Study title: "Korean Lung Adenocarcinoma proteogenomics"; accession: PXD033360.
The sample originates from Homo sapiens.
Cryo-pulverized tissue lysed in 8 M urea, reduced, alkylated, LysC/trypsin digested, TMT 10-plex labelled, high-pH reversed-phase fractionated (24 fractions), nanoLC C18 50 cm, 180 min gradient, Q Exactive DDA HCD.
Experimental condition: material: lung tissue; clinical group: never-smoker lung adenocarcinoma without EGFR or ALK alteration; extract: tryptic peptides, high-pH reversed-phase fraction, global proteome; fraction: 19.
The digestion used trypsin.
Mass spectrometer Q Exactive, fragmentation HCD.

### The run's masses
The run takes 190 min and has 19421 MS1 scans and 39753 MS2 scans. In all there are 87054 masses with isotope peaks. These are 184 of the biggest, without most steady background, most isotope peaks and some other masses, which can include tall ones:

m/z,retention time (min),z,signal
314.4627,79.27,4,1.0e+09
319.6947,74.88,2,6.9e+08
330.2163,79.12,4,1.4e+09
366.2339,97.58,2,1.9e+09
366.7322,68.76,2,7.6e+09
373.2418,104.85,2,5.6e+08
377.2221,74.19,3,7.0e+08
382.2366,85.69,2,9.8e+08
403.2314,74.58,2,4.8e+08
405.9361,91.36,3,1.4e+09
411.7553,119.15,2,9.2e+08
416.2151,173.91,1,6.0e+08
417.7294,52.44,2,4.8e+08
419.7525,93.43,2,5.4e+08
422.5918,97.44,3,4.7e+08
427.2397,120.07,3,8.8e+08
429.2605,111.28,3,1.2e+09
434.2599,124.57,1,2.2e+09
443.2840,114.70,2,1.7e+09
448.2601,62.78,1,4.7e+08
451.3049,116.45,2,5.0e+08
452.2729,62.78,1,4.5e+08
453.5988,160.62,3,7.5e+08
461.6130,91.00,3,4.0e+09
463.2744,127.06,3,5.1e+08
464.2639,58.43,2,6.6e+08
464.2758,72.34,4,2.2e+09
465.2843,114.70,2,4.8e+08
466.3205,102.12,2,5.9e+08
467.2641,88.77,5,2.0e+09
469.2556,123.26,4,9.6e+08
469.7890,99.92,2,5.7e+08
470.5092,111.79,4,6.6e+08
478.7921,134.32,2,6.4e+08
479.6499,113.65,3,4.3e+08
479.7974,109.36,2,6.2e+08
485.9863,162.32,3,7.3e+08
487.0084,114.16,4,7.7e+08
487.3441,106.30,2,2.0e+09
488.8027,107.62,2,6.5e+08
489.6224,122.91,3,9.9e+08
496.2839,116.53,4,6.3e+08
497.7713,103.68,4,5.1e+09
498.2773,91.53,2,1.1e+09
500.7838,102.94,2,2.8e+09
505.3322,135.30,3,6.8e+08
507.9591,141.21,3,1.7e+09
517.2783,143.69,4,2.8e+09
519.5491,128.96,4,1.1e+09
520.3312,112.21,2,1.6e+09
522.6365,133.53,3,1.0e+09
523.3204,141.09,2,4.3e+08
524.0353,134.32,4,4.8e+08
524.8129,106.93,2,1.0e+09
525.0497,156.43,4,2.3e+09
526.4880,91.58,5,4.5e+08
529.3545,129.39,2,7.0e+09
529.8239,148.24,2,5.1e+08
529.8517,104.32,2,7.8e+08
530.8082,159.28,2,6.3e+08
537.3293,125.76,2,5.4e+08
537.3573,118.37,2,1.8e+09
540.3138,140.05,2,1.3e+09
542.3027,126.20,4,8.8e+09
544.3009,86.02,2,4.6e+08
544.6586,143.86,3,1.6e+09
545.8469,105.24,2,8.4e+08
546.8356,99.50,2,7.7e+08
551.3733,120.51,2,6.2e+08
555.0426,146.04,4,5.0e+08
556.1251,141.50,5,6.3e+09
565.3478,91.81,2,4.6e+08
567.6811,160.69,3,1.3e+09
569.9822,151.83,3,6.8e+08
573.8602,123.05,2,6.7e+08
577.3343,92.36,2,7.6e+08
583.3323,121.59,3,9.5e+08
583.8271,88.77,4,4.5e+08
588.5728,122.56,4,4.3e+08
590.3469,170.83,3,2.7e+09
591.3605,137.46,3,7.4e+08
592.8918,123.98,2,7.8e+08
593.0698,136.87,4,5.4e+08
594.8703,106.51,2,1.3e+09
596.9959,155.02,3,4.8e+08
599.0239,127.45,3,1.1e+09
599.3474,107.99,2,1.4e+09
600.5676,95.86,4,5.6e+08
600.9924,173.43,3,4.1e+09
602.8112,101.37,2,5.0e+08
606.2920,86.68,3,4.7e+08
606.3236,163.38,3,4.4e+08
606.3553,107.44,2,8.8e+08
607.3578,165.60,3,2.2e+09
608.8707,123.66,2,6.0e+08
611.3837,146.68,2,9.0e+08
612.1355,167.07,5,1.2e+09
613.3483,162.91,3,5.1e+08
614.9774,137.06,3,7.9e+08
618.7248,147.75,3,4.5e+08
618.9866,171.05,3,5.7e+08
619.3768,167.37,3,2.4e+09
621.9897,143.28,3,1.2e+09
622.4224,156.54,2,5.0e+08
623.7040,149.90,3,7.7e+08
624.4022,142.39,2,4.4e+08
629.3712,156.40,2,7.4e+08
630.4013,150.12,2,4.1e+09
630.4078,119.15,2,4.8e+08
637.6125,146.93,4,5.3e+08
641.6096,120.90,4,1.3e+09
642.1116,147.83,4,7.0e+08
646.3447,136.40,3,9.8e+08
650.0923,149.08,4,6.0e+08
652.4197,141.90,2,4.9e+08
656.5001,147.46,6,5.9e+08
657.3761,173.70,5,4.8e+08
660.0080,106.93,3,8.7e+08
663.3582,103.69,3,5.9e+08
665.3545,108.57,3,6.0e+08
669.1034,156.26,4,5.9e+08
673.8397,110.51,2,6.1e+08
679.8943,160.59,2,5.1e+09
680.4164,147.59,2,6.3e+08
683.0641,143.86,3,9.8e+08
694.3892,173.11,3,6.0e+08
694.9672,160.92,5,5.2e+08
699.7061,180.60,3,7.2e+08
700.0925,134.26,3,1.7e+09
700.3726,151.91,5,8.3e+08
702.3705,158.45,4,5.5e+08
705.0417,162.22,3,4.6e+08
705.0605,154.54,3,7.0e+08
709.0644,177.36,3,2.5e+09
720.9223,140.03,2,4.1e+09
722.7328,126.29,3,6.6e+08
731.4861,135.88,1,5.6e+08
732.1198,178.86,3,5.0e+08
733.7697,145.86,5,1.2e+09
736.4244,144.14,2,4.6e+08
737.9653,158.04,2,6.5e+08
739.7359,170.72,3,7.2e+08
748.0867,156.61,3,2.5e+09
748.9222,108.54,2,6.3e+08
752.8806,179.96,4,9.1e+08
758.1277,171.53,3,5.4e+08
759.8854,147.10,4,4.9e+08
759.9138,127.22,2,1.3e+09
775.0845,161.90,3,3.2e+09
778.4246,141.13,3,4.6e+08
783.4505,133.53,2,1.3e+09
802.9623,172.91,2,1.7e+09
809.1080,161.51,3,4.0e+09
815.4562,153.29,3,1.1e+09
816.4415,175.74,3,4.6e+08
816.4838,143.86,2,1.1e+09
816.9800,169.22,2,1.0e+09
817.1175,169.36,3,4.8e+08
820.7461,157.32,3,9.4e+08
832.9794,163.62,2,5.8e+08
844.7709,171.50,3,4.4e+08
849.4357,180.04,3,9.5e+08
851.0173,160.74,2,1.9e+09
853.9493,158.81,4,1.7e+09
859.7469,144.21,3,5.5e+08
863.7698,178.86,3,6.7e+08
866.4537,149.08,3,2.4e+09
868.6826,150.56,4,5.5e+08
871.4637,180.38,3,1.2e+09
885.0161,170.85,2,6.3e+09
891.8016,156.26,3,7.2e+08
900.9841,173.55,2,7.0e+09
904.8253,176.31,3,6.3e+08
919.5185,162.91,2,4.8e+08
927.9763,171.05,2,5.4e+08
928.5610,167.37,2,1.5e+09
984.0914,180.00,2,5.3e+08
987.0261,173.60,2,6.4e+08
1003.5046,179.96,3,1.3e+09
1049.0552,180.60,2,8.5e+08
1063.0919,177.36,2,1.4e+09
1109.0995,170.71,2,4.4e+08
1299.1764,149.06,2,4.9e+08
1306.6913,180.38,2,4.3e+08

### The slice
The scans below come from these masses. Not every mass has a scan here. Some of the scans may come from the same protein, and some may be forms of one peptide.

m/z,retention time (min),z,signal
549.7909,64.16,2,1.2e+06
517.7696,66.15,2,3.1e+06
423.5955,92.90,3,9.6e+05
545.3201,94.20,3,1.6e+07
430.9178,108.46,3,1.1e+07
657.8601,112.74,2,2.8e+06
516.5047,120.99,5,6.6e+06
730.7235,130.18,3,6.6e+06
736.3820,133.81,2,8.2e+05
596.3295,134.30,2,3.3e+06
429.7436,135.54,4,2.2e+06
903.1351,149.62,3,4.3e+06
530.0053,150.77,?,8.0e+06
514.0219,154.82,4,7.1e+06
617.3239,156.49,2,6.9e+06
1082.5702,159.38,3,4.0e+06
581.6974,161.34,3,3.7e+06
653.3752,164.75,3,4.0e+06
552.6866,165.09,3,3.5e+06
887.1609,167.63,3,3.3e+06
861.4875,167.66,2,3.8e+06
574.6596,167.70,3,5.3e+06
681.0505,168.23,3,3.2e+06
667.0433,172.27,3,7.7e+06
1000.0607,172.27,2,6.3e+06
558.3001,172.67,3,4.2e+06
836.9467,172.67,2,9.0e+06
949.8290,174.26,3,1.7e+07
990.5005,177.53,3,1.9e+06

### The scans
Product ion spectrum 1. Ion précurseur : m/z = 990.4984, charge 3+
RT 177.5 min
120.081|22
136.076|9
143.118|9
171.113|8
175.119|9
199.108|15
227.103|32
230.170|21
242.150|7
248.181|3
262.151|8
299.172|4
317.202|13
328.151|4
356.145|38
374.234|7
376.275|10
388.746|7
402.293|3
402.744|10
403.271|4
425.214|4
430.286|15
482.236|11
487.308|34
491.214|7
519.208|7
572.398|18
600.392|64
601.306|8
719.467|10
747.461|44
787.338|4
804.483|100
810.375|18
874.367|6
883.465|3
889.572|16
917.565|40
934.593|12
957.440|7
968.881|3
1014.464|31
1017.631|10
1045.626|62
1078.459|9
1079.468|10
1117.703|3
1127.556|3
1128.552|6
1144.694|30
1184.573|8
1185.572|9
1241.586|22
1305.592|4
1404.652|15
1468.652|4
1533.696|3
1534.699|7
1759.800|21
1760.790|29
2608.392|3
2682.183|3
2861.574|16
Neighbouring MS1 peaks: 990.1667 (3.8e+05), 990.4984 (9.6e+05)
Fragment annotation: 175.12 [y1 +R], 262.15 [y2 +S], 425.21 [y3 +Y], 787.34 [y6 +NTM[+15.9949]], 874.37 [y7 +S], 1078.46 [y9 +GF], 1305.59 [y12 +GGL], 1468.65 [y13 +Y], 317.20 [b1 +[+229.1629]-S], 430.29 [b2 +L], 487.31 [b3 +G], 600.39 [b4 +L], 747.46 [b5 +F], 804.48 [b6 +G], 917.57 [b7 +L], 1045.63 [b8 +Q], 1144.69 [b9 +V], 328.15 [y5-H2O++], 810.38 [y7-CH4SO], 957.44 [y8-CH4SO], 1014.46 [y9-CH4SO], 1184.57 [y11-CH4SO], 1241.59 [y12-CH4SO], 1404.65 [y13-CH4SO], 1533.70 [y14-CH4SO], 1759.80 [y16-CH4SO], 402.29 [a2], 572.40 [a4], 719.47 [a5], 889.57 [a7], 1017.63 [a8], 143.12 [internal LG-CO], 171.11 [internal LG], 199.11 [internal PE-CO], 227.10 [internal PE], 242.15 [internal LQ], 299.17 [internal GLQ], 356.15 [internal PEE], 519.21 [internal PEEY], 120.08 [immonium F], 136.08 [immonium Y], 230.17 [whole tag], 1079.47 [y9 M+1], 1185.57 [y11-CH4SO M+1], 1534.70 [y14-CH4SO M+1], 1760.79 [y16-CH4SO M+1]
Proposed peptides:
#1 [+229.1629]-SLGLFGLQVPEEYGGLGFSNTM[+15.9949]YSR picked at isotope +2	secure, 99%
Source protein: Complex I assembly factor ACAD9, mitochondrial (ACAD9, Q9H845)

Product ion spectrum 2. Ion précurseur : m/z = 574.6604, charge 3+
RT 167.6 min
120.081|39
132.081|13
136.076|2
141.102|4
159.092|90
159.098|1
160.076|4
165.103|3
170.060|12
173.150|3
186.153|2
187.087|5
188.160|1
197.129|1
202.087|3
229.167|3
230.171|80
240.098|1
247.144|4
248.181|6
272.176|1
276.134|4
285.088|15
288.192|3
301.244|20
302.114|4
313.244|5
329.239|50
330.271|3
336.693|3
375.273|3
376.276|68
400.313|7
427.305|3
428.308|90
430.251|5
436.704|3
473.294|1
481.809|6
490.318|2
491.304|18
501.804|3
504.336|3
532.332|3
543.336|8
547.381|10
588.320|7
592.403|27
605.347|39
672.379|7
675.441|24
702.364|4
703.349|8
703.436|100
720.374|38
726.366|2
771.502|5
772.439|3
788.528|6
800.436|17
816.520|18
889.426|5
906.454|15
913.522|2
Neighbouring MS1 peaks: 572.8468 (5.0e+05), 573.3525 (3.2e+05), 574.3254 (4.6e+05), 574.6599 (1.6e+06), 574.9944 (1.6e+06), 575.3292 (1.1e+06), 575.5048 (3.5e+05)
Fragment annotation: 376.28 [y1 +K[+229.1629]], 491.30 [y2 +D], 605.35 [y3 +N], 720.37 [y4 +D], 906.45 [y5 +W], 329.24 [b1 +[+229.1629]-V], 428.31 [b2 +V], 703.44 [b4 +FQ], 816.52 [b5 +I], 473.29 [y2-H2O], 588.32 [y3-NH3], 702.36 [y4-H2O], 703.35 [y4-NH3], 889.43 [y5-NH3], 301.24 [a1], 400.31 [a2], 547.38 [a3], 675.44 [a4], 788.53 [a5], 247.14 [internal VF], 276.13 [internal FQ], 302.11 [internal WD], 120.08 [immonium F], 159.09 [immonium W], 230.17 [whole tag]
Proposed peptides:
#1 [+229.1629]-VVFQIWDNDK[+229.1629]	secure, 99%
Source protein: Dysferlin (DYSF, O75923)

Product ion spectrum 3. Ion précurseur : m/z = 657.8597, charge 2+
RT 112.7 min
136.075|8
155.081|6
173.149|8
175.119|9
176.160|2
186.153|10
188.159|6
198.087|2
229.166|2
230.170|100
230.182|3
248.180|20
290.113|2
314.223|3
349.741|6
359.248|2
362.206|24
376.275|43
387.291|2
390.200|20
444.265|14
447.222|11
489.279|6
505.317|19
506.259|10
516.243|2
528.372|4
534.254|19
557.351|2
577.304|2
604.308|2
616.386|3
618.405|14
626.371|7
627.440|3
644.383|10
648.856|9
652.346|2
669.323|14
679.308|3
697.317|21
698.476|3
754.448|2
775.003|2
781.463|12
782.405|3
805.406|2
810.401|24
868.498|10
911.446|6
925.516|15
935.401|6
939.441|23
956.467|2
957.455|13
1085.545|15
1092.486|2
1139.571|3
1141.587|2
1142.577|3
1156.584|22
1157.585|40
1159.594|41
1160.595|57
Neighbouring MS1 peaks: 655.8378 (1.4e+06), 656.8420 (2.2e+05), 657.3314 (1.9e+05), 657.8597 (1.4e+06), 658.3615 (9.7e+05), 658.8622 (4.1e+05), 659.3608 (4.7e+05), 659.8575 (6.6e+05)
Fragment annotation: 376.28 [y1 +K[+229.1629]], 505.32 [y2 +E], 618.41 [y3 +L], 781.46 [y4 +Y], 868.50 [y5 +S], 925.52 [y6 +G], 390.20 [b1 +[+229.1629]-C[+57.0215]], 447.22 [b2 +G], 534.25 [b3 +S], 697.32 [b4 +Y], 810.40 [b5 +L], 939.44 [b6 +E], 359.25 [y1-NH3], 516.24 [b3-H2O], 679.31 [b4-H2O], 362.21 [a1], 506.26 [a3], 669.32 [a4], 782.41 [a5], 911.45 [a6], 648.86 [p-H2O++], 136.08 [immonium Y], 230.17 [whole tag]
Proposed peptides:
#1 [+229.1629]-C[+57.0215]GSYLEK[+229.1629]	secure, 99%
Source protein: Dysferlin (DYSF, O75923)

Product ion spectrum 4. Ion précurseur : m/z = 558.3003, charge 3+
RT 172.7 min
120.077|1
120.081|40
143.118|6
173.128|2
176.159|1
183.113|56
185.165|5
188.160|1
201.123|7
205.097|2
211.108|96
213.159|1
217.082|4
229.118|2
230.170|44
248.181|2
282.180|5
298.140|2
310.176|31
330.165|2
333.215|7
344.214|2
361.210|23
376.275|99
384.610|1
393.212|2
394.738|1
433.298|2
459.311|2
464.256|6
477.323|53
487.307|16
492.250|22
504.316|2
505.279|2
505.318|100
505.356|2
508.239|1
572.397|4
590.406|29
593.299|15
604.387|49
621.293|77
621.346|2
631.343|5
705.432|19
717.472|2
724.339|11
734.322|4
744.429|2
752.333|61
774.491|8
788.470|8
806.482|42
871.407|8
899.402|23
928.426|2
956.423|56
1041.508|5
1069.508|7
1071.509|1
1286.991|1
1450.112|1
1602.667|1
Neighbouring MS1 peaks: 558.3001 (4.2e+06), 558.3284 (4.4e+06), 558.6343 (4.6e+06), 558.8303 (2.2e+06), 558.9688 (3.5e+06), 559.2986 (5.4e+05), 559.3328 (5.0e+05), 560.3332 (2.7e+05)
Fragment annotation: 376.28 [y1 +K[+229.1629]], 505.32 [y2 +E], 604.39 [y3 +V], 717.47 [y4 +L], 774.49 [y5 +G], 361.21 [b1 +[+229.1629]-M], 492.25 [b2 +M], 621.29 [b3 +E], 752.33 [b4 +M], 899.40 [b5 +F], 956.42 [b6 +G], 1069.51 [b7 +L], 487.31 [y2-H2O], 734.32 [b4-H2O], 333.22 [a1], 464.26 [a2], 593.30 [a3], 724.34 [a4], 871.41 [a5], 928.43 [a6], 1041.51 [a7], 185.17 [internal LV-CO], 201.12 [internal VE-CO], 205.10 [internal FG], 211.11 [internal VE-H2O], 213.16 [internal LV], 229.12 [internal VE], 120.08 [immonium F], 230.17 [whole tag]
Proposed peptides:
#1 [+229.1629]-MMEMFGLVEK[+229.1629]	secure, 99%
Source protein: Collagen alpha-1(XIV) chain (COL14A1, Q05707)

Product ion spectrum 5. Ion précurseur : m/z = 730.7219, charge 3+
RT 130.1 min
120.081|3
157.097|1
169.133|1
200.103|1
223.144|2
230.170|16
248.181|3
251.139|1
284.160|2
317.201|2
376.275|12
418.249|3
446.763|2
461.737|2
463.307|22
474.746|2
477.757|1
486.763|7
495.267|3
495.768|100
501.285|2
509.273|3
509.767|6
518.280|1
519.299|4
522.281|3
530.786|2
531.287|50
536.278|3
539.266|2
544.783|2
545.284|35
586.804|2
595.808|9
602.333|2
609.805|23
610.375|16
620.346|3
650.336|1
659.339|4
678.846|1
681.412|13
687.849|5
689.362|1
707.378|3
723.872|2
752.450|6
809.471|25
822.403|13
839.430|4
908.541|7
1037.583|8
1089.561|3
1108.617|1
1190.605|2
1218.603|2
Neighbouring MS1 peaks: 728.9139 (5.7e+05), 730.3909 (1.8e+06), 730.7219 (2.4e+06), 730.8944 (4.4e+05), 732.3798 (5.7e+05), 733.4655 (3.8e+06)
Fragment annotation: 376.28 [y1 +K[+229.1629]], 463.31 [y2 +S], 610.38 [y3 +F], 681.41 [y4 +A], 752.45 [y5 +A], 809.47 [y6 +G], 908.54 [y7 +V], 1037.58 [y8 +E], 1108.62 [y9 +A], 317.20 [b1 +[+229.1629]-S], 418.25 [b2 +T], 519.30 [b3 +T], 620.35 [b4 +T], 707.38 [b5 +S], 822.40 [b6 +D], 501.29 [b3-H2O], 602.33 [b4-H2O], 689.36 [b5-H2O], 1089.56 [b9-CH4SO], 1218.60 [b10-CH4SO], 200.10 [internal GAA], 120.08 [immonium F], 230.17 [whole tag]
Proposed peptides:
#1 [+229.1629]-STTTSDM[+15.9949]IAEVGAAFSK[+229.1629]	probable, 90%
Source protein: ATP-dependent (S)-NAD(P)H-hydrate dehydratase (NAXD, Q8IW45)

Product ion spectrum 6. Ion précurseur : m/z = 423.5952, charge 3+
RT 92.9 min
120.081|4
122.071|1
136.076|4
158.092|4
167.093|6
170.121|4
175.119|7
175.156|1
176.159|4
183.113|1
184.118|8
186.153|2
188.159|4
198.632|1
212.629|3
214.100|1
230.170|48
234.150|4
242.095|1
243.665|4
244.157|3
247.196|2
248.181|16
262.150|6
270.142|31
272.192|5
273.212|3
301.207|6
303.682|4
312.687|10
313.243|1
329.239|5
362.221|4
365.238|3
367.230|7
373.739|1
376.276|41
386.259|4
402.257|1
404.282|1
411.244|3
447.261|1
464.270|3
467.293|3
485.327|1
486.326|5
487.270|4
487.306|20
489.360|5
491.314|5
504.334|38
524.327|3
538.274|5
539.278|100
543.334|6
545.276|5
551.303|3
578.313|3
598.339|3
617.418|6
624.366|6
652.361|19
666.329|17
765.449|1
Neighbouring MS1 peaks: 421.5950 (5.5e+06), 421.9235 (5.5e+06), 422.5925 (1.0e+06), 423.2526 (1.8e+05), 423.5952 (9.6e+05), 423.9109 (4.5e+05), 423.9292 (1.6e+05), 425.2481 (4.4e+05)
Fragment annotation: 376.28 [y1 +K[+229.1629]], 504.33 [y2 +Q], 617.42 [y3 +I], 367.23 [b1 +[+229.1629]-H], 184.12 [b1++], 212.63 [b2++ +G], 539.28 [b3 +D], 270.14 [b3++], 652.36 [b4 +I], 765.45 [b5 +I], 447.26 [b6++ +Q], 486.33 [y2-H2O], 487.31 [y2-NH3], 244.16 [y2-NH3++], 624.37 [a4], 230.17 [whole tag]
Proposed peptides:
#1 [+229.1629]-HGDIIQK[+229.1629]	secure, 99%
Source protein: Beta-1,3-galactosyltransferase 5 (B3GALT5, Q9Y2C3)

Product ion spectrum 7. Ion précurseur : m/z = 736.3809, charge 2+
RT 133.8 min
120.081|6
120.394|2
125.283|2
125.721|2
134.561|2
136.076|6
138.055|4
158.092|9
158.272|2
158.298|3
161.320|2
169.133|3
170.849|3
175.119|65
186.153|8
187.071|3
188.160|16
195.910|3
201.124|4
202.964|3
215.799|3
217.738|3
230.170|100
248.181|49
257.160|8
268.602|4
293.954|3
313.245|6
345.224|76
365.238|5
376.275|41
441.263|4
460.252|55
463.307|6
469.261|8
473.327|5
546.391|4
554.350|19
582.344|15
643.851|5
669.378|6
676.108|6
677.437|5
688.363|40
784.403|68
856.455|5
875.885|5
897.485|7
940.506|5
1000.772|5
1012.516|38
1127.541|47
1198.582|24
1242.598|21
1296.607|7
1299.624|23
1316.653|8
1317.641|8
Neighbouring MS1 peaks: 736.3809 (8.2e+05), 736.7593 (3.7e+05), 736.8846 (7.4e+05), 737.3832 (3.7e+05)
Fragment annotation: 175.12 [y1 +R], 345.22 [y3 +AV], 460.25 [y4 +D], 688.36 [y6 +ID], 469.26 [b2 +[+229.1629]-E[-18.0106]Q], 582.34 [b3 +I], 669.38 [b4 +S], 784.40 [b5 +D], 897.49 [b6 +I], 1012.52 [b7 +D], 1127.54 [b8 +D], 1198.58 [b9 +A], 158.09 [y1-NH3], 257.16 [y2-NH3], 441.26 [a2], 554.35 [a3], 187.07 [internal DA], 201.12 [internal IS], 230.17 [whole tag]
Proposed peptides:
#1 [+229.1629]-E[-18.0106]QISDIDDAVR	probable, 85%
Source protein: Activated RNA polymerase II transcriptional coactivator p15 (SUB1, P53999)

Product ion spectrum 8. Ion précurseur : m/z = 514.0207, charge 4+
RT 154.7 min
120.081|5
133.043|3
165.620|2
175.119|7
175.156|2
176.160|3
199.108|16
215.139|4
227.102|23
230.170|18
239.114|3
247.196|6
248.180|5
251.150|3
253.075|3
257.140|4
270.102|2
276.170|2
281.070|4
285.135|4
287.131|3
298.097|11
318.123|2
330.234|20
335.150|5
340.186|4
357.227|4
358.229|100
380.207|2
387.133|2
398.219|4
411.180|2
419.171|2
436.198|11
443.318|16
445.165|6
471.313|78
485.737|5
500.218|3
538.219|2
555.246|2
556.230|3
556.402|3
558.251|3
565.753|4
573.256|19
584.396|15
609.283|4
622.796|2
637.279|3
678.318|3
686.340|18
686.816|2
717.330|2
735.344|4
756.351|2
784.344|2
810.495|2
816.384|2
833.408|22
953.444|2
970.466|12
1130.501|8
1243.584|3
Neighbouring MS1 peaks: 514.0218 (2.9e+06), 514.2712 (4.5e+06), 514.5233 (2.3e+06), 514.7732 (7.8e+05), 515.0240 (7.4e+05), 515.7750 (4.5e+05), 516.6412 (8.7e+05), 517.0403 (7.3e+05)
Fragment annotation: 175.12 [y1 +R], 335.15 [y2 +C[+57.0215]], 436.20 [y3 +T], 573.26 [y4 +H], 287.13 [y4++], 686.34 [y5 +L], 833.41 [y6 +F], 970.47 [y7 +H], 485.74 [y7++], 1130.50 [y8 +C[+57.0215]], 565.75 [y8++], 1243.58 [y9 +I], 686.82 [y10++ +E], 735.34 [y11++ +P], 358.23 [b1 +[+229.1629]-Q], 471.31 [b2 +L], 584.40 [b3 +L], 810.50 [b5 +PE], 318.12 [y2-NH3], 419.17 [y3-NH3], 555.25 [y4-H2O], 556.23 [y4-NH3], 816.38 [y6-NH3], 953.44 [y7-NH3], 330.23 [a1], 443.32 [a2], 556.40 [a3], 199.11 [internal PE-CO], 227.10 [internal PE], 239.11 [internal HT], 251.15 [internal LH], 257.14 [internal HF-CO], 270.10 [internal C[+57.0215]H-CO], 285.14 [internal HF], 298.10 [internal C[+57.0215]H], 340.19 [internal LPE], 398.22 [internal HFL], 411.18 [internal IC[+57.0215]H], 445.17 [internal C[+57.0215]HF], 500.22 [internal PEIC[+57.0215]], 558.25 [internal IC[+57.0215]HF], 637.28 [internal PEIC[+57.0215]H], 784.34 [internal PEIC[+57.0215]HF], 120.08 [immonium F], 133.04 [immonium C(cam)], 230.17 [whole tag]
Proposed peptides:
#1 [+229.1629]-QLLPEIC[+57.0215]HFLHTC[+57.0215]R	secure, 99%
Source protein: Neurofibromin (NF1, P21359)

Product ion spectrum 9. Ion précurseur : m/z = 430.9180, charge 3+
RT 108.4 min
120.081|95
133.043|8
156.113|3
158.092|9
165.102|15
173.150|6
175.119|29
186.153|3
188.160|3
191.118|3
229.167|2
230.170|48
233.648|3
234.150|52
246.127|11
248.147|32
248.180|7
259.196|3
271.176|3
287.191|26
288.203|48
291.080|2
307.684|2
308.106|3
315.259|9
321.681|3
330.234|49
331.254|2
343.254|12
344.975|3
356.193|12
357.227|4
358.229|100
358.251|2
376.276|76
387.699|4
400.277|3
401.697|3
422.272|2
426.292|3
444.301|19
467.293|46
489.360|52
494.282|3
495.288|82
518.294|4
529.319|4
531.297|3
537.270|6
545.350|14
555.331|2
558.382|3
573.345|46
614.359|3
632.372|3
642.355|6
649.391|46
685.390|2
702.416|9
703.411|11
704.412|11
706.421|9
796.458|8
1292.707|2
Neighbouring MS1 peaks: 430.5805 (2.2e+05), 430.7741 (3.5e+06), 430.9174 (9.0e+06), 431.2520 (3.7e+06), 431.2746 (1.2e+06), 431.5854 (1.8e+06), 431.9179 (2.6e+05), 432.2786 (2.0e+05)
Fragment annotation: 376.28 [y1 +K[+229.1629]], 489.36 [y2 +L], 649.39 [y3 +C[+57.0215]], 796.46 [y4 +F], 287.19 [b1 +[+229.1629]-G], 358.23 [b2 +A], 495.29 [b3 +H], 248.15 [b3++], 642.36 [b4 +F], 321.68 [b4++], 401.70 [b5++ +C[+57.0215]], 259.20 [a1], 330.23 [a2], 467.29 [a3], 614.36 [a4], 308.11 [internal FC[+57.0215]], 120.08 [immonium F], 133.04 [immonium C(cam)], 230.17 [whole tag]
Proposed peptides:
#1 [+229.1629]-GAHFC[+57.0215]LK[+229.1629]	secure, 99%
Source protein: Dysferlin (DYSF, O75923)

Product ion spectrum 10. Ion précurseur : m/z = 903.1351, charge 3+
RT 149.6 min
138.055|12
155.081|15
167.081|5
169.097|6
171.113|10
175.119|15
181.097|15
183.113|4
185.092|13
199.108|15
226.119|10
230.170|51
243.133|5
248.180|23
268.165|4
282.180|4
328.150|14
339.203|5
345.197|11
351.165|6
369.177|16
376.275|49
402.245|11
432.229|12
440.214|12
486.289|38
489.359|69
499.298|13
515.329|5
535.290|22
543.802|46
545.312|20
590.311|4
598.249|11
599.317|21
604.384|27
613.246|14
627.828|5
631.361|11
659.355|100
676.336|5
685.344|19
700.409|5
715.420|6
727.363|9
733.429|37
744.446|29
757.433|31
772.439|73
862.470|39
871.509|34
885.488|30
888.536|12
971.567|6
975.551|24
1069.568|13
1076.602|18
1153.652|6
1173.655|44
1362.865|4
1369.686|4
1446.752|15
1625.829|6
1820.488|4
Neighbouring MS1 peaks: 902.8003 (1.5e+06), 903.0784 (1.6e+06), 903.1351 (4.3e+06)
Fragment annotation: 376.28 [y1 +K[+229.1629]], 489.36 [y2 +L], 604.38 [y3 +D], 733.43 [y4 +E], 862.47 [y5 +E], 975.55 [y6 +L], 1076.60 [y7 +T], 1173.66 [y8 +P], 1446.75 [y11 +GDT], 345.20 [b1 +[+229.1629]-D], 432.23 [b2 +S], 545.31 [b3 +L], 659.36 [b4 +N], 772.44 [b5 +I], 871.51 [b6 +V], 715.42 [y4-H2O], 1069.57 [b8-CH4SO], 1369.69 [b11-CH4SO], 631.36 [a4], 744.45 [a5], 171.11 [internal TP-CO], 181.10 [internal TP-H2O], 199.11 [internal TP], 243.13 [internal LE], 230.17 [whole tag]
Proposed peptides:
#1 [+229.1629]-DSLNIVM[+15.9949]DQGDTPTLEEDLK[+229.1629]	probable, 90%
Source protein: Triacylglycerol hydrolase DDHD2 (DDHD2, O94830)

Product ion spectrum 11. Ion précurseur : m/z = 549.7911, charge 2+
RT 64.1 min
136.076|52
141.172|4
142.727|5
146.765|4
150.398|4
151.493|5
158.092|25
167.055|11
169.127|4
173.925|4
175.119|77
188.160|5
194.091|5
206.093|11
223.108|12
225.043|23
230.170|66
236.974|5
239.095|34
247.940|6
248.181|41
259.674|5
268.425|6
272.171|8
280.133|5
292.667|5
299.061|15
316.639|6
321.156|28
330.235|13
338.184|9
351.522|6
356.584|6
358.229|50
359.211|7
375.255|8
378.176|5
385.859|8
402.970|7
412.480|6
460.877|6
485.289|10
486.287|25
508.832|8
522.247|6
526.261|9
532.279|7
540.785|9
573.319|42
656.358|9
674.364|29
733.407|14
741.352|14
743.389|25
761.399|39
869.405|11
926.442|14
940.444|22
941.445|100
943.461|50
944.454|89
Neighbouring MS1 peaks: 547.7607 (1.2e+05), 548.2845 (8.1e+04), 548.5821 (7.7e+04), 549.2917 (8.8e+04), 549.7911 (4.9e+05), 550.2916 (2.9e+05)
Fragment annotation: 175.12 [y1 +R], 338.18 [y2 +Y], 526.26 [y4 +TS], 741.35 [y6 +QS], 358.23 [b1 +[+229.1629]-Q], 486.29 [b2 +Q], 573.32 [b3 +S], 674.36 [b4 +T], 761.40 [b5 +S], 158.09 [y1-NH3], 321.16 [y2-NH3], 656.36 [b4-H2O], 743.39 [b5-H2O], 330.24 [a1], 733.41 [a5], 540.79 [p-H2O++], 136.08 [immonium Y], 230.17 [whole tag]
Proposed peptides:
#1 [+229.1629]-QQSTSYR	secure, 99%
Source protein: Thyroid receptor-interacting protein 11 (TRIP11, Q15643)

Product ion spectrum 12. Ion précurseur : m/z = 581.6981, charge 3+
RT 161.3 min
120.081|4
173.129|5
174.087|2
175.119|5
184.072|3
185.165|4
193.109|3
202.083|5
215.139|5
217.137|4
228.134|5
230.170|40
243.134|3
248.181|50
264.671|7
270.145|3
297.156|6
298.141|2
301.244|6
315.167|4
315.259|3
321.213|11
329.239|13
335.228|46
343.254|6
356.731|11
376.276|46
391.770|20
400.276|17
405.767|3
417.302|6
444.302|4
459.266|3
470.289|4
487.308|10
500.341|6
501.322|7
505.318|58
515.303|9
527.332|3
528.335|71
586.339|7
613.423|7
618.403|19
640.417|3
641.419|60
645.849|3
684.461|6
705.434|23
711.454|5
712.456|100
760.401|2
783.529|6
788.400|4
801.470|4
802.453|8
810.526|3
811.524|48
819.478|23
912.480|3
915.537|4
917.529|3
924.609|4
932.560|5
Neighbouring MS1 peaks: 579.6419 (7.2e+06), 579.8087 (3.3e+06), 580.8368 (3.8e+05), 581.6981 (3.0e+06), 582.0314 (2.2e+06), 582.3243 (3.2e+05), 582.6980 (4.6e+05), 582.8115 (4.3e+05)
Fragment annotation: 376.28 [y1 +K[+229.1629]], 505.32 [y2 +E], 618.40 [y3 +L], 705.43 [y4 +S], 819.48 [y5 +N], 932.56 [y6 +I], 329.24 [b1 +[+229.1629]-V], 400.28 [b2 +A], 528.34 [b3 +Q], 641.42 [b4 +L], 712.46 [b5 +A], 811.52 [b6 +V], 924.61 [b7 +I], 487.31 [y2-H2O], 801.47 [y5-H2O], 802.45 [y5-NH3], 915.54 [y6-NH3], 301.24 [a1], 500.34 [a3], 613.42 [a4], 684.46 [a5], 783.53 [a6], 174.09 [internal NS-CO], 184.07 [internal NS-H2O], 202.08 [internal NS], 215.14 [internal LE-CO], 228.13 [internal IN], 243.13 [internal LE], 297.16 [internal INS-H2O], 315.17 [internal INS], 230.17 [whole tag]
Proposed peptides:
#1 [+229.1629]-VAQLAVINSLEK[+229.1629]	secure, 99%
Source protein: Neurofibromin (NF1, P21359)

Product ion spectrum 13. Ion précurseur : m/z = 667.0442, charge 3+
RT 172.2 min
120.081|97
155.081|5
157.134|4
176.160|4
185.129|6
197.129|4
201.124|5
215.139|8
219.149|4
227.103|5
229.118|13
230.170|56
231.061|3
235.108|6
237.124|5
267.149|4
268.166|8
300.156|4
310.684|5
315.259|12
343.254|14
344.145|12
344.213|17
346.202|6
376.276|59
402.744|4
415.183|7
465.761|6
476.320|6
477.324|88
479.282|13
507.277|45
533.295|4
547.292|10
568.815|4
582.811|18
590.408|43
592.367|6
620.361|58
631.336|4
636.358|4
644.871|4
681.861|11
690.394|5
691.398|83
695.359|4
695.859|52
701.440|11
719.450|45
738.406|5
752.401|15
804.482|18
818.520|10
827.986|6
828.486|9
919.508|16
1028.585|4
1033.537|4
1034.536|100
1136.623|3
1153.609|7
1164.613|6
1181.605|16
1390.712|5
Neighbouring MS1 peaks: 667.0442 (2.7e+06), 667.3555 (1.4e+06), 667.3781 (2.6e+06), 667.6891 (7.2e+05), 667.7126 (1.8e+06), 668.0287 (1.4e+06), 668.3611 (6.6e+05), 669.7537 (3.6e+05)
Fragment annotation: 376.28 [y1 +K[+229.1629]], 477.32 [y2 +T], 590.41 [y3 +I], 719.45 [y4 +E], 818.52 [y5 +V], 344.21 [b1 +[+229.1629]-N], 507.28 [b2 +Y], 620.36 [b3 +I], 691.40 [b4 +A], 804.48 [b5 +L], 919.51 [b6 +D], 1034.54 [b7 +D], 1181.61 [b8 +F], 701.44 [y4-H2O], 479.28 [a2], 592.37 [a3], 1153.61 [a8], 157.13 [internal IA-CO], 185.13 [internal IA], 197.13 [internal IT-H2O], 201.12 [internal LD-CO], 215.14 [internal IT], 229.12 [internal LD], 231.06 [internal DD], 300.16 [internal ALD], 344.15 [internal LDD], 415.18 [internal ALDD], 120.08 [immonium F], 230.17 [whole tag]
Proposed peptides:
#1 [+229.1629]-NYIALDDFVEITK[+229.1629]	secure, 99%
Source protein: Wolframin (WFS1, O76024)

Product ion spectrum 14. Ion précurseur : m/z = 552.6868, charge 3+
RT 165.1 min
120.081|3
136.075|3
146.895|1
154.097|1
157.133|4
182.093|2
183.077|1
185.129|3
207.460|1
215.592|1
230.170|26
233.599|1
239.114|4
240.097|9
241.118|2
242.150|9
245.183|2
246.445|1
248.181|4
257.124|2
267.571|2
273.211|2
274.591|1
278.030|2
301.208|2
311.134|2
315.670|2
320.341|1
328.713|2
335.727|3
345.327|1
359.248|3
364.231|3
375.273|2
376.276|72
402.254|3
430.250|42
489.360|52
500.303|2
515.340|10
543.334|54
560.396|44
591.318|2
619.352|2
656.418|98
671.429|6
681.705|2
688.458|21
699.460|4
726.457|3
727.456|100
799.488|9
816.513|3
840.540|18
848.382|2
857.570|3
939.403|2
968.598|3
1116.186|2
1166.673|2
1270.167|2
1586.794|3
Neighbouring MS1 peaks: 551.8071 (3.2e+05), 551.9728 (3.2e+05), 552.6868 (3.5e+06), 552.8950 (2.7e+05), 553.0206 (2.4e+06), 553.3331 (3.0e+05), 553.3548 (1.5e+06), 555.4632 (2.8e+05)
Fragment annotation: 376.28 [y1 +K[+229.1629]], 489.36 [y2 +L], 245.18 [y2++], 560.40 [y3 +A], 688.46 [y4 +Q], 816.51 [y5 +Q], 301.21 [b1 +[+229.1629]-A], 430.25 [b2 +E], 543.33 [b3 +I], 656.42 [b4 +L], 727.46 [b5 +A], 840.54 [b6 +L], 968.60 [b7 +Q], 359.25 [y1-NH3], 671.43 [y4-NH3], 799.49 [y5-NH3], 273.21 [a1], 402.25 [a2], 515.34 [a3], 699.46 [a5], 157.13 [internal LA-CO], 185.13 [internal LA], 242.15 [internal LQ], 257.12 [internal QQ], 230.17 [whole tag]
Proposed peptides:
#1 [+229.1629]-AEILALQQALK[+229.1629]	secure, 99%
Source protein: Citron Rho-interacting kinase (CIT, O14578)

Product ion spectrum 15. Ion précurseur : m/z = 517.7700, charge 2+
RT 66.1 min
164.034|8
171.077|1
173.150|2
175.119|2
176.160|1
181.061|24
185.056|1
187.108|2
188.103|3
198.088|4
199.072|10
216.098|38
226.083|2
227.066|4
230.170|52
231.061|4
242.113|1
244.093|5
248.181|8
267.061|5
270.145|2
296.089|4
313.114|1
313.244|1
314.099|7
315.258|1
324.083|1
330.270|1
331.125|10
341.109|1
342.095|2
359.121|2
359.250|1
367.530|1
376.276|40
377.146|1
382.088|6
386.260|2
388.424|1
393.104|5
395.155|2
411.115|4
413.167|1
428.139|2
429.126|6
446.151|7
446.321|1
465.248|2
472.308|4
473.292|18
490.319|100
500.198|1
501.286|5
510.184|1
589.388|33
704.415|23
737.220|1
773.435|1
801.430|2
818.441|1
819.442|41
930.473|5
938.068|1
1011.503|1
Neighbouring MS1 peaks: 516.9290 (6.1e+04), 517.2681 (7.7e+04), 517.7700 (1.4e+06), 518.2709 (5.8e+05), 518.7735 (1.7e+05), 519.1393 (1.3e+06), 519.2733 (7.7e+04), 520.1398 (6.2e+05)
Fragment annotation: 376.28 [y1 +K[+229.1629]], 490.32 [y2 +N], 589.39 [y3 +V], 704.42 [y4 +D], 819.44 [y5 +D], 216.10 [b2 +SQ], 331.13 [b3 +D], 446.15 [b4 +D], 359.25 [y1-NH3], 472.31 [y2-H2O], 473.29 [y2-NH3], 801.43 [y5-H2O], 930.47 [y6-NH3], 465.25 [y6-H2O++], 198.09 [b2-H2O], 199.07 [b2-NH3], 313.11 [b3-H2O], 314.10 [b3-NH3], 428.14 [b4-H2O], 429.13 [b4-NH3], 188.10 [a2], 231.06 [internal DD], 244.09 [internal QD], 359.12 [internal QDD], 230.17 [whole tag]
Proposed peptides:
#1 SQDDVNK[+229.1629]	secure, 99%
Source protein: Collagen alpha-1(XIV) chain (COL14A1, Q05707)

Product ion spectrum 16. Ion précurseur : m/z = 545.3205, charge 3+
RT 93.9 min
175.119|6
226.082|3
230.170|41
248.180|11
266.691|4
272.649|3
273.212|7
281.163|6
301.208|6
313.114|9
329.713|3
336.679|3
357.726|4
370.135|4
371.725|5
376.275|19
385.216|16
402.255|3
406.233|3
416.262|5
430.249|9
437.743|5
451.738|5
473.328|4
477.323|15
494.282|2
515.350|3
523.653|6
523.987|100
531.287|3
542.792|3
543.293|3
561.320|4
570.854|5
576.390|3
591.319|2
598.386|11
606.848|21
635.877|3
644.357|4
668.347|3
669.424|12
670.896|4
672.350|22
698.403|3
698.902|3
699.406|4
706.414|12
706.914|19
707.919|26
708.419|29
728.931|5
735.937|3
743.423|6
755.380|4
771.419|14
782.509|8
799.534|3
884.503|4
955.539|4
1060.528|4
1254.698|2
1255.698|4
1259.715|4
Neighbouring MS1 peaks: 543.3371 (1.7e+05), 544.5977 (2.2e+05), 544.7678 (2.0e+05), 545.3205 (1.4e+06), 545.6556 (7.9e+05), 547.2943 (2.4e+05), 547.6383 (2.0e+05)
Fragment annotation: 376.28 [y1 +K[+229.1629]], 266.69 [y2++ +R], 301.21 [b1 +[+229.1629]-A], 430.25 [b2 +E], 672.35 [b4 +NQ], 771.42 [b5 +V], 884.50 [b6 +L], 955.54 [b7 +A], 515.35 [y2-NH3], 799.53 [y5-CH4SO], 273.21 [a1], 402.26 [a2], 644.36 [a4], 743.42 [a5], 523.99 [p-CH4SO+++], 230.17 [whole tag]
Proposed peptides:
#1 [+229.1629]-AENQVLAM[+15.9949]RK[+229.1629]	secure, 99%
Source protein: B-cell receptor-associated protein 31 (BCAP31, P51572)

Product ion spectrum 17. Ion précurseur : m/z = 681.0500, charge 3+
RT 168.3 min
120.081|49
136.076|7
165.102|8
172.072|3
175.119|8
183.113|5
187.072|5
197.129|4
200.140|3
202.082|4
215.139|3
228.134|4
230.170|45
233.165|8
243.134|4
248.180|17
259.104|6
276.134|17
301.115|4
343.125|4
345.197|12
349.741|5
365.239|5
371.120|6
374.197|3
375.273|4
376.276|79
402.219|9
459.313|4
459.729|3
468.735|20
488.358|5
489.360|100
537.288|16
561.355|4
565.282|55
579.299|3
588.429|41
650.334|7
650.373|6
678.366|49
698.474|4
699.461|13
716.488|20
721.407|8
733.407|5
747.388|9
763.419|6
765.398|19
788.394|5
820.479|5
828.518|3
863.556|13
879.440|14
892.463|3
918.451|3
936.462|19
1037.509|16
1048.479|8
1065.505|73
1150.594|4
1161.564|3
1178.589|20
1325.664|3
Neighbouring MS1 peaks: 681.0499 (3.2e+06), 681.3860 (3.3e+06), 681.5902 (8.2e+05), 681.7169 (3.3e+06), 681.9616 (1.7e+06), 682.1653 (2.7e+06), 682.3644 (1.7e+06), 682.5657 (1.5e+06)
Fragment annotation: 376.28 [y1 +K[+229.1629]], 489.36 [y2 +L], 588.43 [y3 +V], 716.49 [y4 +Q], 863.56 [y5 +F], 345.20 [b1 +[+229.1629]-D], 402.22 [b2 +G], 565.28 [b3 +Y], 678.37 [b4 +I], 765.40 [b5 +S], 879.44 [b6 +N], 936.46 [b7 +G], 1065.51 [b8 +E], 1178.59 [b9 +L], 1325.66 [b10 +F], 698.47 [y4-H2O], 699.46 [y4-NH3], 747.39 [b5-H2O], 918.45 [b7-H2O], 1048.48 [b8-NH3], 1161.56 [b9-NH3], 537.29 [a3], 650.37 [a4], 1037.51 [a8], 1150.59 [a9], 172.07 [internal NG], 187.07 [internal GE], 200.14 [internal QV-CO], 202.08 [internal SN], 215.14 [internal EL-CO], 228.13 [internal QV], 243.13 [internal EL], 259.10 [internal SNG], 276.13 [internal FQ], 301.12 [internal NGE], 120.08 [immonium F], 136.08 [immonium Y], 230.17 [whole tag]
Proposed peptides:
#1 [+229.1629]-DGYISNGELFQVLK[+229.1629]	secure, 99%
Source protein: Calcineurin subunit B type 1 (PPP3R1, P63098) (or a close relative)

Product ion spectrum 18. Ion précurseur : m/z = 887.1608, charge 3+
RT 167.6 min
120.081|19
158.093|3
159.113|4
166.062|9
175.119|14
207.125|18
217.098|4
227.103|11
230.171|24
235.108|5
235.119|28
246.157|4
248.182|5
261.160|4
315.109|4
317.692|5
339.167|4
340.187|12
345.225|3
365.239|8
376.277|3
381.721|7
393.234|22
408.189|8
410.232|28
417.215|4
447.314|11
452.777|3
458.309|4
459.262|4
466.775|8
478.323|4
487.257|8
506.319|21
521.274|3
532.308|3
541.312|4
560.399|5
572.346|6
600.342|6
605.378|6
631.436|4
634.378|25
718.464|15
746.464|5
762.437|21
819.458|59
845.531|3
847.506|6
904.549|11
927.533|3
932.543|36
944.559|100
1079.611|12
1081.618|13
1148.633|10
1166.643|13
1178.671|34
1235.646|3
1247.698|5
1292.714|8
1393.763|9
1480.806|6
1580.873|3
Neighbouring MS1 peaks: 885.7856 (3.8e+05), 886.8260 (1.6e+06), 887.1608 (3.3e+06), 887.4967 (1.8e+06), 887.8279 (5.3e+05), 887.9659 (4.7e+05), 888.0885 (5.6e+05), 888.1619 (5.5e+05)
Fragment annotation: 175.12 [y1 +R], 246.16 [y2 +A], 345.23 [y3 +V], 458.31 [y4 +L], 605.38 [y5 +F], 718.46 [y6 +I], 847.51 [y7 +E], 944.56 [y8 +P], 1081.62 [y9 +H], 541.31 [y9++], 1178.67 [y10 +P], 1292.71 [y11 +N], 1393.76 [y12 +T], 393.23 [b1 +[+229.1629]-Y], 506.32 [b2 +I], 634.38 [b3 +Q], 762.44 [b4 +Q], 819.46 [b5 +G], 932.54 [b6 +I], 1079.61 [b7 +F], 1166.64 [b8 +S], 1480.81 [b11 +VTN], 158.09 [y1-NH3], 927.53 [y8-NH3], 532.31 [y9-H2O++], 1148.63 [b8-H2O], 1247.70 [b9-H2O], 365.24 [a1], 478.32 [a2], 904.55 [a6], 207.13 [internal PH-CO], 217.10 [internal FS-H2O], 227.10 [internal PE], 235.11 [internal FS], 235.12 [internal PH], 261.16 [internal IF], 340.19 [internal PEI], 487.26 [internal PEIF], 600.34 [internal PEIFL], 120.08 [immonium F], 230.17 [whole tag]
Proposed peptides:
#1 [+229.1629]-YIQQGIFSVTNPHPEIFLVAR picked at isotope +1	secure, 99%
Source protein: Dedicator of cytokinesis protein 11 (DOCK11, Q5JSL3)

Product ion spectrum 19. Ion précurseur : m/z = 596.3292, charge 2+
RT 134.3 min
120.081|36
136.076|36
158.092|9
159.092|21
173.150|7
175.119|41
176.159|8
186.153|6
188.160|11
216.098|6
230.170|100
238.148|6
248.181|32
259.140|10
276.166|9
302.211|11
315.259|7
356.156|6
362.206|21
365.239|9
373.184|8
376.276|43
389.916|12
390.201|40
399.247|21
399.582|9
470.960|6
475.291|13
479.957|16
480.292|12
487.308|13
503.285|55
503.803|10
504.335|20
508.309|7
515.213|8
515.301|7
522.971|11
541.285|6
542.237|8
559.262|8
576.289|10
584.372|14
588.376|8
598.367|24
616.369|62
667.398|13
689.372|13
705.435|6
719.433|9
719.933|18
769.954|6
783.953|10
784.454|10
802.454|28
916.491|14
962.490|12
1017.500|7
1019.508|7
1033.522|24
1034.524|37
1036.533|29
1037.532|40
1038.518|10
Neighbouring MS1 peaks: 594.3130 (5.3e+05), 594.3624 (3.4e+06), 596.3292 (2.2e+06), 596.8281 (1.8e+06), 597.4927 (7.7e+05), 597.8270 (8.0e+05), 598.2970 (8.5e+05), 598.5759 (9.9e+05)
Fragment annotation: 175.12 [y1 +R], 276.17 [y2 +T], 576.29 [y4 +WN], 689.37 [y5 +I], 390.20 [b1 +[+229.1629]-C[+57.0215]], 503.29 [b2 +I], 616.37 [b3 +I], 802.45 [b4 +W], 916.49 [b5 +N], 158.09 [y1-NH3], 259.14 [y2-NH3], 373.18 [y3-NH3], 559.26 [y4-NH3], 784.45 [y6-H2O], 362.21 [a1], 475.29 [a2], 588.38 [a3], 159.09 [immonium W], 230.17 [whole tag]
Proposed peptides:
#1 [+229.1629]-C[+57.0215]IIWNTR	secure, 99%
Source protein: Dysferlin (DYSF, O75923)

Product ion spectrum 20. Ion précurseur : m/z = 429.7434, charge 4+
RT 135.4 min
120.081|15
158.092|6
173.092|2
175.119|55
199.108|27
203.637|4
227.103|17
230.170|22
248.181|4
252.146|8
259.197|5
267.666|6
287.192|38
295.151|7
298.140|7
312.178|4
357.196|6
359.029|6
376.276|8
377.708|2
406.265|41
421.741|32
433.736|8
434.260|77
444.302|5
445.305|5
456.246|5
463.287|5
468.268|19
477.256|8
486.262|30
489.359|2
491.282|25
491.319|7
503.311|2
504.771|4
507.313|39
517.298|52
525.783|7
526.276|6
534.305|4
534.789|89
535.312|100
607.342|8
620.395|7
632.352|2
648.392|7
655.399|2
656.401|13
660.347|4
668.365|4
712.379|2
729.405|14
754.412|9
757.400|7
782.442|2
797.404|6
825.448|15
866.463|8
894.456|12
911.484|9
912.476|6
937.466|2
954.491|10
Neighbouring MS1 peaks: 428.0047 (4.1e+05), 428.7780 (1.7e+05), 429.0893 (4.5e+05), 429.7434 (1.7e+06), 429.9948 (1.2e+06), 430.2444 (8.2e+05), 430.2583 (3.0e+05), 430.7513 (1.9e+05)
Fragment annotation: 175.12 [y1 +R], 312.18 [y2 +H], 468.27 [y4 +GV], 421.74 [y7++ +AFR], 486.26 [y8++ +E], 534.79 [y9++ +P], 287.19 [b1 +[+229.1629]-G], 434.26 [b2 +F], 535.31 [b3 +T], 648.39 [b4 +I], 158.09 [y1-NH3], 295.15 [y2-NH3], 607.34 [y5-NH3], 754.41 [y6-NH3], 377.71 [y6-NH3++], 825.45 [y7-NH3], 954.49 [y8-NH3], 525.78 [y9-H2O++], 526.28 [y9-NH3++], 517.30 [b3-H2O], 259.20 [a1], 406.27 [a2], 507.31 [a3], 620.40 [a4], 199.11 [internal PE-CO], 227.10 [internal PE], 298.14 [internal PEA], 120.08 [immonium F], 230.17 [whole tag]
Proposed peptides:
#1 [+229.1629]-GFTIPEAFRGVHR	secure, 99%
Source protein: Chloride intracellular channel protein 1 (CLIC1, O00299)

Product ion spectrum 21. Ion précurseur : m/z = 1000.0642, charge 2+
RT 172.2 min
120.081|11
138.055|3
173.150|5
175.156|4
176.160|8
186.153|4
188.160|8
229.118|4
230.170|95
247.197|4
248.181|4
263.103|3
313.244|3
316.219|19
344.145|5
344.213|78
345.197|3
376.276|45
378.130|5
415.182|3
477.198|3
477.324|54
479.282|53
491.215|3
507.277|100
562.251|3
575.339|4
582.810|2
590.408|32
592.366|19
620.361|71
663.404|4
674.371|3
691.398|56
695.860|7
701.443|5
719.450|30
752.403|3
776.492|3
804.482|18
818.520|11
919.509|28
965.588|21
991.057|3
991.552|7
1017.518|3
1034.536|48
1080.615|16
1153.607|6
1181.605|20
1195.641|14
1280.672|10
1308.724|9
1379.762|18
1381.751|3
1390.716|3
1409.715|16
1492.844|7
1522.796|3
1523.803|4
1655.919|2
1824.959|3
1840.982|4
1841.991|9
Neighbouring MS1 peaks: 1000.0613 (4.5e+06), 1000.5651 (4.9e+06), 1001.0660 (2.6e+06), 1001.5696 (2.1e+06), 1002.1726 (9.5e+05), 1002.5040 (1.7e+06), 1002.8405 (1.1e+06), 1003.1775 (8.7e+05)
The same neutral mass as scan 13, in a different charge state and at about the same time. The peaks in common include that scan's b6, b7, b8, y1, y2, y3, y4 and y5.
Fragment annotation: 376.28 [y1 +K[+229.1629]], 477.32 [y2 +T], 590.41 [y3 +I], 719.45 [y4 +E], 818.52 [y5 +V], 965.59 [y6 +F], 1080.62 [y7 +D], 1195.64 [y8 +D], 1308.72 [y9 +L], 1379.76 [y10 +A], 1492.84 [y11 +I], 1655.92 [y12 +Y], 344.21 [b1 +[+229.1629]-N], 507.28 [b2 +Y], 620.36 [b3 +I], 691.40 [b4 +A], 804.48 [b5 +L], 919.51 [b6 +D], 1034.54 [b7 +D], 1181.61 [b8 +F], 1280.67 [b9 +V], 1409.72 [b10 +E], 1522.80 [b11 +I], 701.44 [y4-H2O], 674.37 [b4-NH3], 1017.52 [b7-NH3], 316.22 [a1], 479.28 [a2], 592.37 [a3], 663.40 [a4], 776.49 [a5], 1153.61 [a8], 991.06 [p-H2O++], 991.55 [p-NH3++], 229.12 [internal LD], 263.10 [internal DF], 344.15 [internal LDD], 378.13 [internal DDF], 415.18 [internal ALDD], 477.20 [internal DDFV], 491.22 [internal LDDF], 120.08 [immonium F], 230.17 [whole tag], 1523.80 [b11 M+1]
Proposed peptides:
#1 [+229.1629]-NYIALDDFVEITK[+229.1629]	secure, 99%
Source protein: Wolframin (WFS1, O76024)

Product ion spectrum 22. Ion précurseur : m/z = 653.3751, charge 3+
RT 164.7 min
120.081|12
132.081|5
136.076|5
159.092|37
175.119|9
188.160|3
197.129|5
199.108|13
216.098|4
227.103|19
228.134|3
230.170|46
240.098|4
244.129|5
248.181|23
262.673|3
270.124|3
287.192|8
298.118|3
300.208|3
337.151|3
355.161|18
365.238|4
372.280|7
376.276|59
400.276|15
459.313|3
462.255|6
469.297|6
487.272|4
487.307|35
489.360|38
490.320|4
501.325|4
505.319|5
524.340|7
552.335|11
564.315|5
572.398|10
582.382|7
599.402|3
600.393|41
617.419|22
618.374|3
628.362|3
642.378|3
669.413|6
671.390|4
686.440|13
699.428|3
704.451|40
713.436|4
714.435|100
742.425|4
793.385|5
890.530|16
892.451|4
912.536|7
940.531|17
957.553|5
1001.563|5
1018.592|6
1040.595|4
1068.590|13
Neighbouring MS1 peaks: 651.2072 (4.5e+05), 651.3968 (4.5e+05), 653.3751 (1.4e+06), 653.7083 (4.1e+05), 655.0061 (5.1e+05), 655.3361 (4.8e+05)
Fragment annotation: 376.28 [y1 +K[+229.1629]], 489.36 [y2 +L], 617.42 [y3 +Q], 704.45 [y4 +S], 890.53 [y5 +W], 1018.59 [y6 +Q], 287.19 [b1 +[+229.1629]-G], 400.28 [b2 +I], 487.31 [b3 +S], 600.39 [b4 +L], 714.44 [b5 +N], 940.53 [b7 +PE], 1068.59 [b8 +Q], 686.44 [y4-H2O], 1001.56 [y6-NH3], 469.30 [b3-H2O], 582.38 [b4-H2O], 372.28 [a2], 459.31 [a3], 572.40 [a4], 912.54 [a7], 1040.60 [a8], 199.11 [internal PE-CO], 216.10 [internal SQ], 227.10 [internal PE], 228.13 [internal LN], 337.15 [internal PEQ-H2O], 355.16 [internal PEQ], 159.09 [immonium W], 230.17 [whole tag]
Proposed peptides:
#1 [+229.1629]-GISLNPEQWSQLK[+229.1629]	secure, 99%
Source protein: Activated RNA polymerase II transcriptional coactivator p15 (SUB1, P53999)

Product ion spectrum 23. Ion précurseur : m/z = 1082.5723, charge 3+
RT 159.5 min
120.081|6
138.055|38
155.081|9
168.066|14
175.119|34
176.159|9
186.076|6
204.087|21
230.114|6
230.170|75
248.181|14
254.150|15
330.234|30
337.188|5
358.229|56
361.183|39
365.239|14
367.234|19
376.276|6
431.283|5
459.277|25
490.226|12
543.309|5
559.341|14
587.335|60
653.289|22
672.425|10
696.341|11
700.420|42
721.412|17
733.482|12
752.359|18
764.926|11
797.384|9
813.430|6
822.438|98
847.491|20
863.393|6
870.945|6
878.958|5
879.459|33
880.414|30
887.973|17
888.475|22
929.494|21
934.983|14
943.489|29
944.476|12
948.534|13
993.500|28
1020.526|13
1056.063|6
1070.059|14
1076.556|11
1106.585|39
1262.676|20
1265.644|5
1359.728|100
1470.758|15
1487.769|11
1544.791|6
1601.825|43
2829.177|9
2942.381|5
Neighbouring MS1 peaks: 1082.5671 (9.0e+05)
Fragment annotation: none
Proposed peptides: none found

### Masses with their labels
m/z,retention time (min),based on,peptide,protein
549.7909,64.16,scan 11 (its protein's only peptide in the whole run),[+229.1629]-QQSTSYR,TRIP11 (rests on one peptide)
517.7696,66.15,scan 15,SQDDVNK[+229.1629],COL14A1
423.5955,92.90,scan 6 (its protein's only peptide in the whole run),[+229.1629]-HGDIIQK[+229.1629],B3GALT5 (rests on one peptide)
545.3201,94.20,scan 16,[+229.1629]-AENQVLAM[+15.9949]RK[+229.1629],BCAP31
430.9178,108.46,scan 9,[+229.1629]-GAHFC[+57.0215]LK[+229.1629],DYSF
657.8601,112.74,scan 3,[+229.1629]-C[+57.0215]GSYLEK[+229.1629],DYSF
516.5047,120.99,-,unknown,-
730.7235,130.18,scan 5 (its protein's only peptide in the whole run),[+229.1629]-STTTSDM[+15.9949]IAEVGAAFSK[+229.1629],NAXD (rests on one peptide)
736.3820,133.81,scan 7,[+229.1629]-E[-18.0106]QISDIDDAVR,SUB1
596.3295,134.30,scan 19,[+229.1629]-C[+57.0215]IIWNTR,DYSF
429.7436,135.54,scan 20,[+229.1629]-GFTIPEAFRGVHR,CLIC1
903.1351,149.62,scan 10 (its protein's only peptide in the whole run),[+229.1629]-DSLNIVM[+15.9949]DQGDTPTLEEDLK[+229.1629],DDHD2 (rests on one peptide)
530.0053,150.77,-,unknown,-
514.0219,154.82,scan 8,[+229.1629]-QLLPEIC[+57.0215]HFLHTC[+57.0215]R,NF1
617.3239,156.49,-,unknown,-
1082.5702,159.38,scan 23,unknown,-
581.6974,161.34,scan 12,[+229.1629]-VAQLAVINSLEK[+229.1629],NF1
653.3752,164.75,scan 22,[+229.1629]-GISLNPEQWSQLK[+229.1629],SUB1
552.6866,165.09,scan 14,[+229.1629]-AEILALQQALK[+229.1629],CIT
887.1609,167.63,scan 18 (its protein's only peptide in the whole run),[+229.1629]-YIQQGIFSVTNPHPEIFLVAR picked at isotope +1,DOCK11 (rests on one peptide)
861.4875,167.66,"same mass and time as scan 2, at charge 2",[+229.1629]-VVFQIWDNDK[+229.1629],DYSF
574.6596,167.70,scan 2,[+229.1629]-VVFQIWDNDK[+229.1629],DYSF
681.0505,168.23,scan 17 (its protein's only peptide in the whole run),[+229.1629]-DGYISNGELFQVLK[+229.1629],PPP3R1 (or a close relative) (rests on one peptide)
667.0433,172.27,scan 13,[+229.1629]-NYIALDDFVEITK[+229.1629],WFS1
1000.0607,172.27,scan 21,[+229.1629]-NYIALDDFVEITK[+229.1629],WFS1
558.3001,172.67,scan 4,[+229.1629]-MMEMFGLVEK[+229.1629],COL14A1
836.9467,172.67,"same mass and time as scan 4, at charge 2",[+229.1629]-MMEMFGLVEK[+229.1629],COL14A1
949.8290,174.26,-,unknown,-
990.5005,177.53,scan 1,[+229.1629]-SLGLFGLQVPEEYGGLGFSNTM[+15.9949]YSR picked at isotope +2,ACAD9

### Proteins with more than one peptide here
- Scans 2, 3, 9 and 19: 4 peptides of Dysferlin (DYSF, O75923). These scans cover residues 378-384, 1491-1497, 1815-1821 and 1906-1915 of its 2080 residues.
- Scans 4 and 15: 2 peptides of Collagen alpha-1(XIV) chain (COL14A1, Q05707). These scans cover residues 1146-1152 and 1232-1241 of its 1796 residues.
- Scans 7 and 22: 2 peptides of Activated RNA polymerase II transcriptional coactivator p15 (SUB1, P53999). These scans cover residues 102-125 of its 127 residues.
- Scans 8 and 12: 2 peptides of Neurofibromin (NF1, P21359). These scans cover residues 112-125 and 207-218 of its 2839 residues.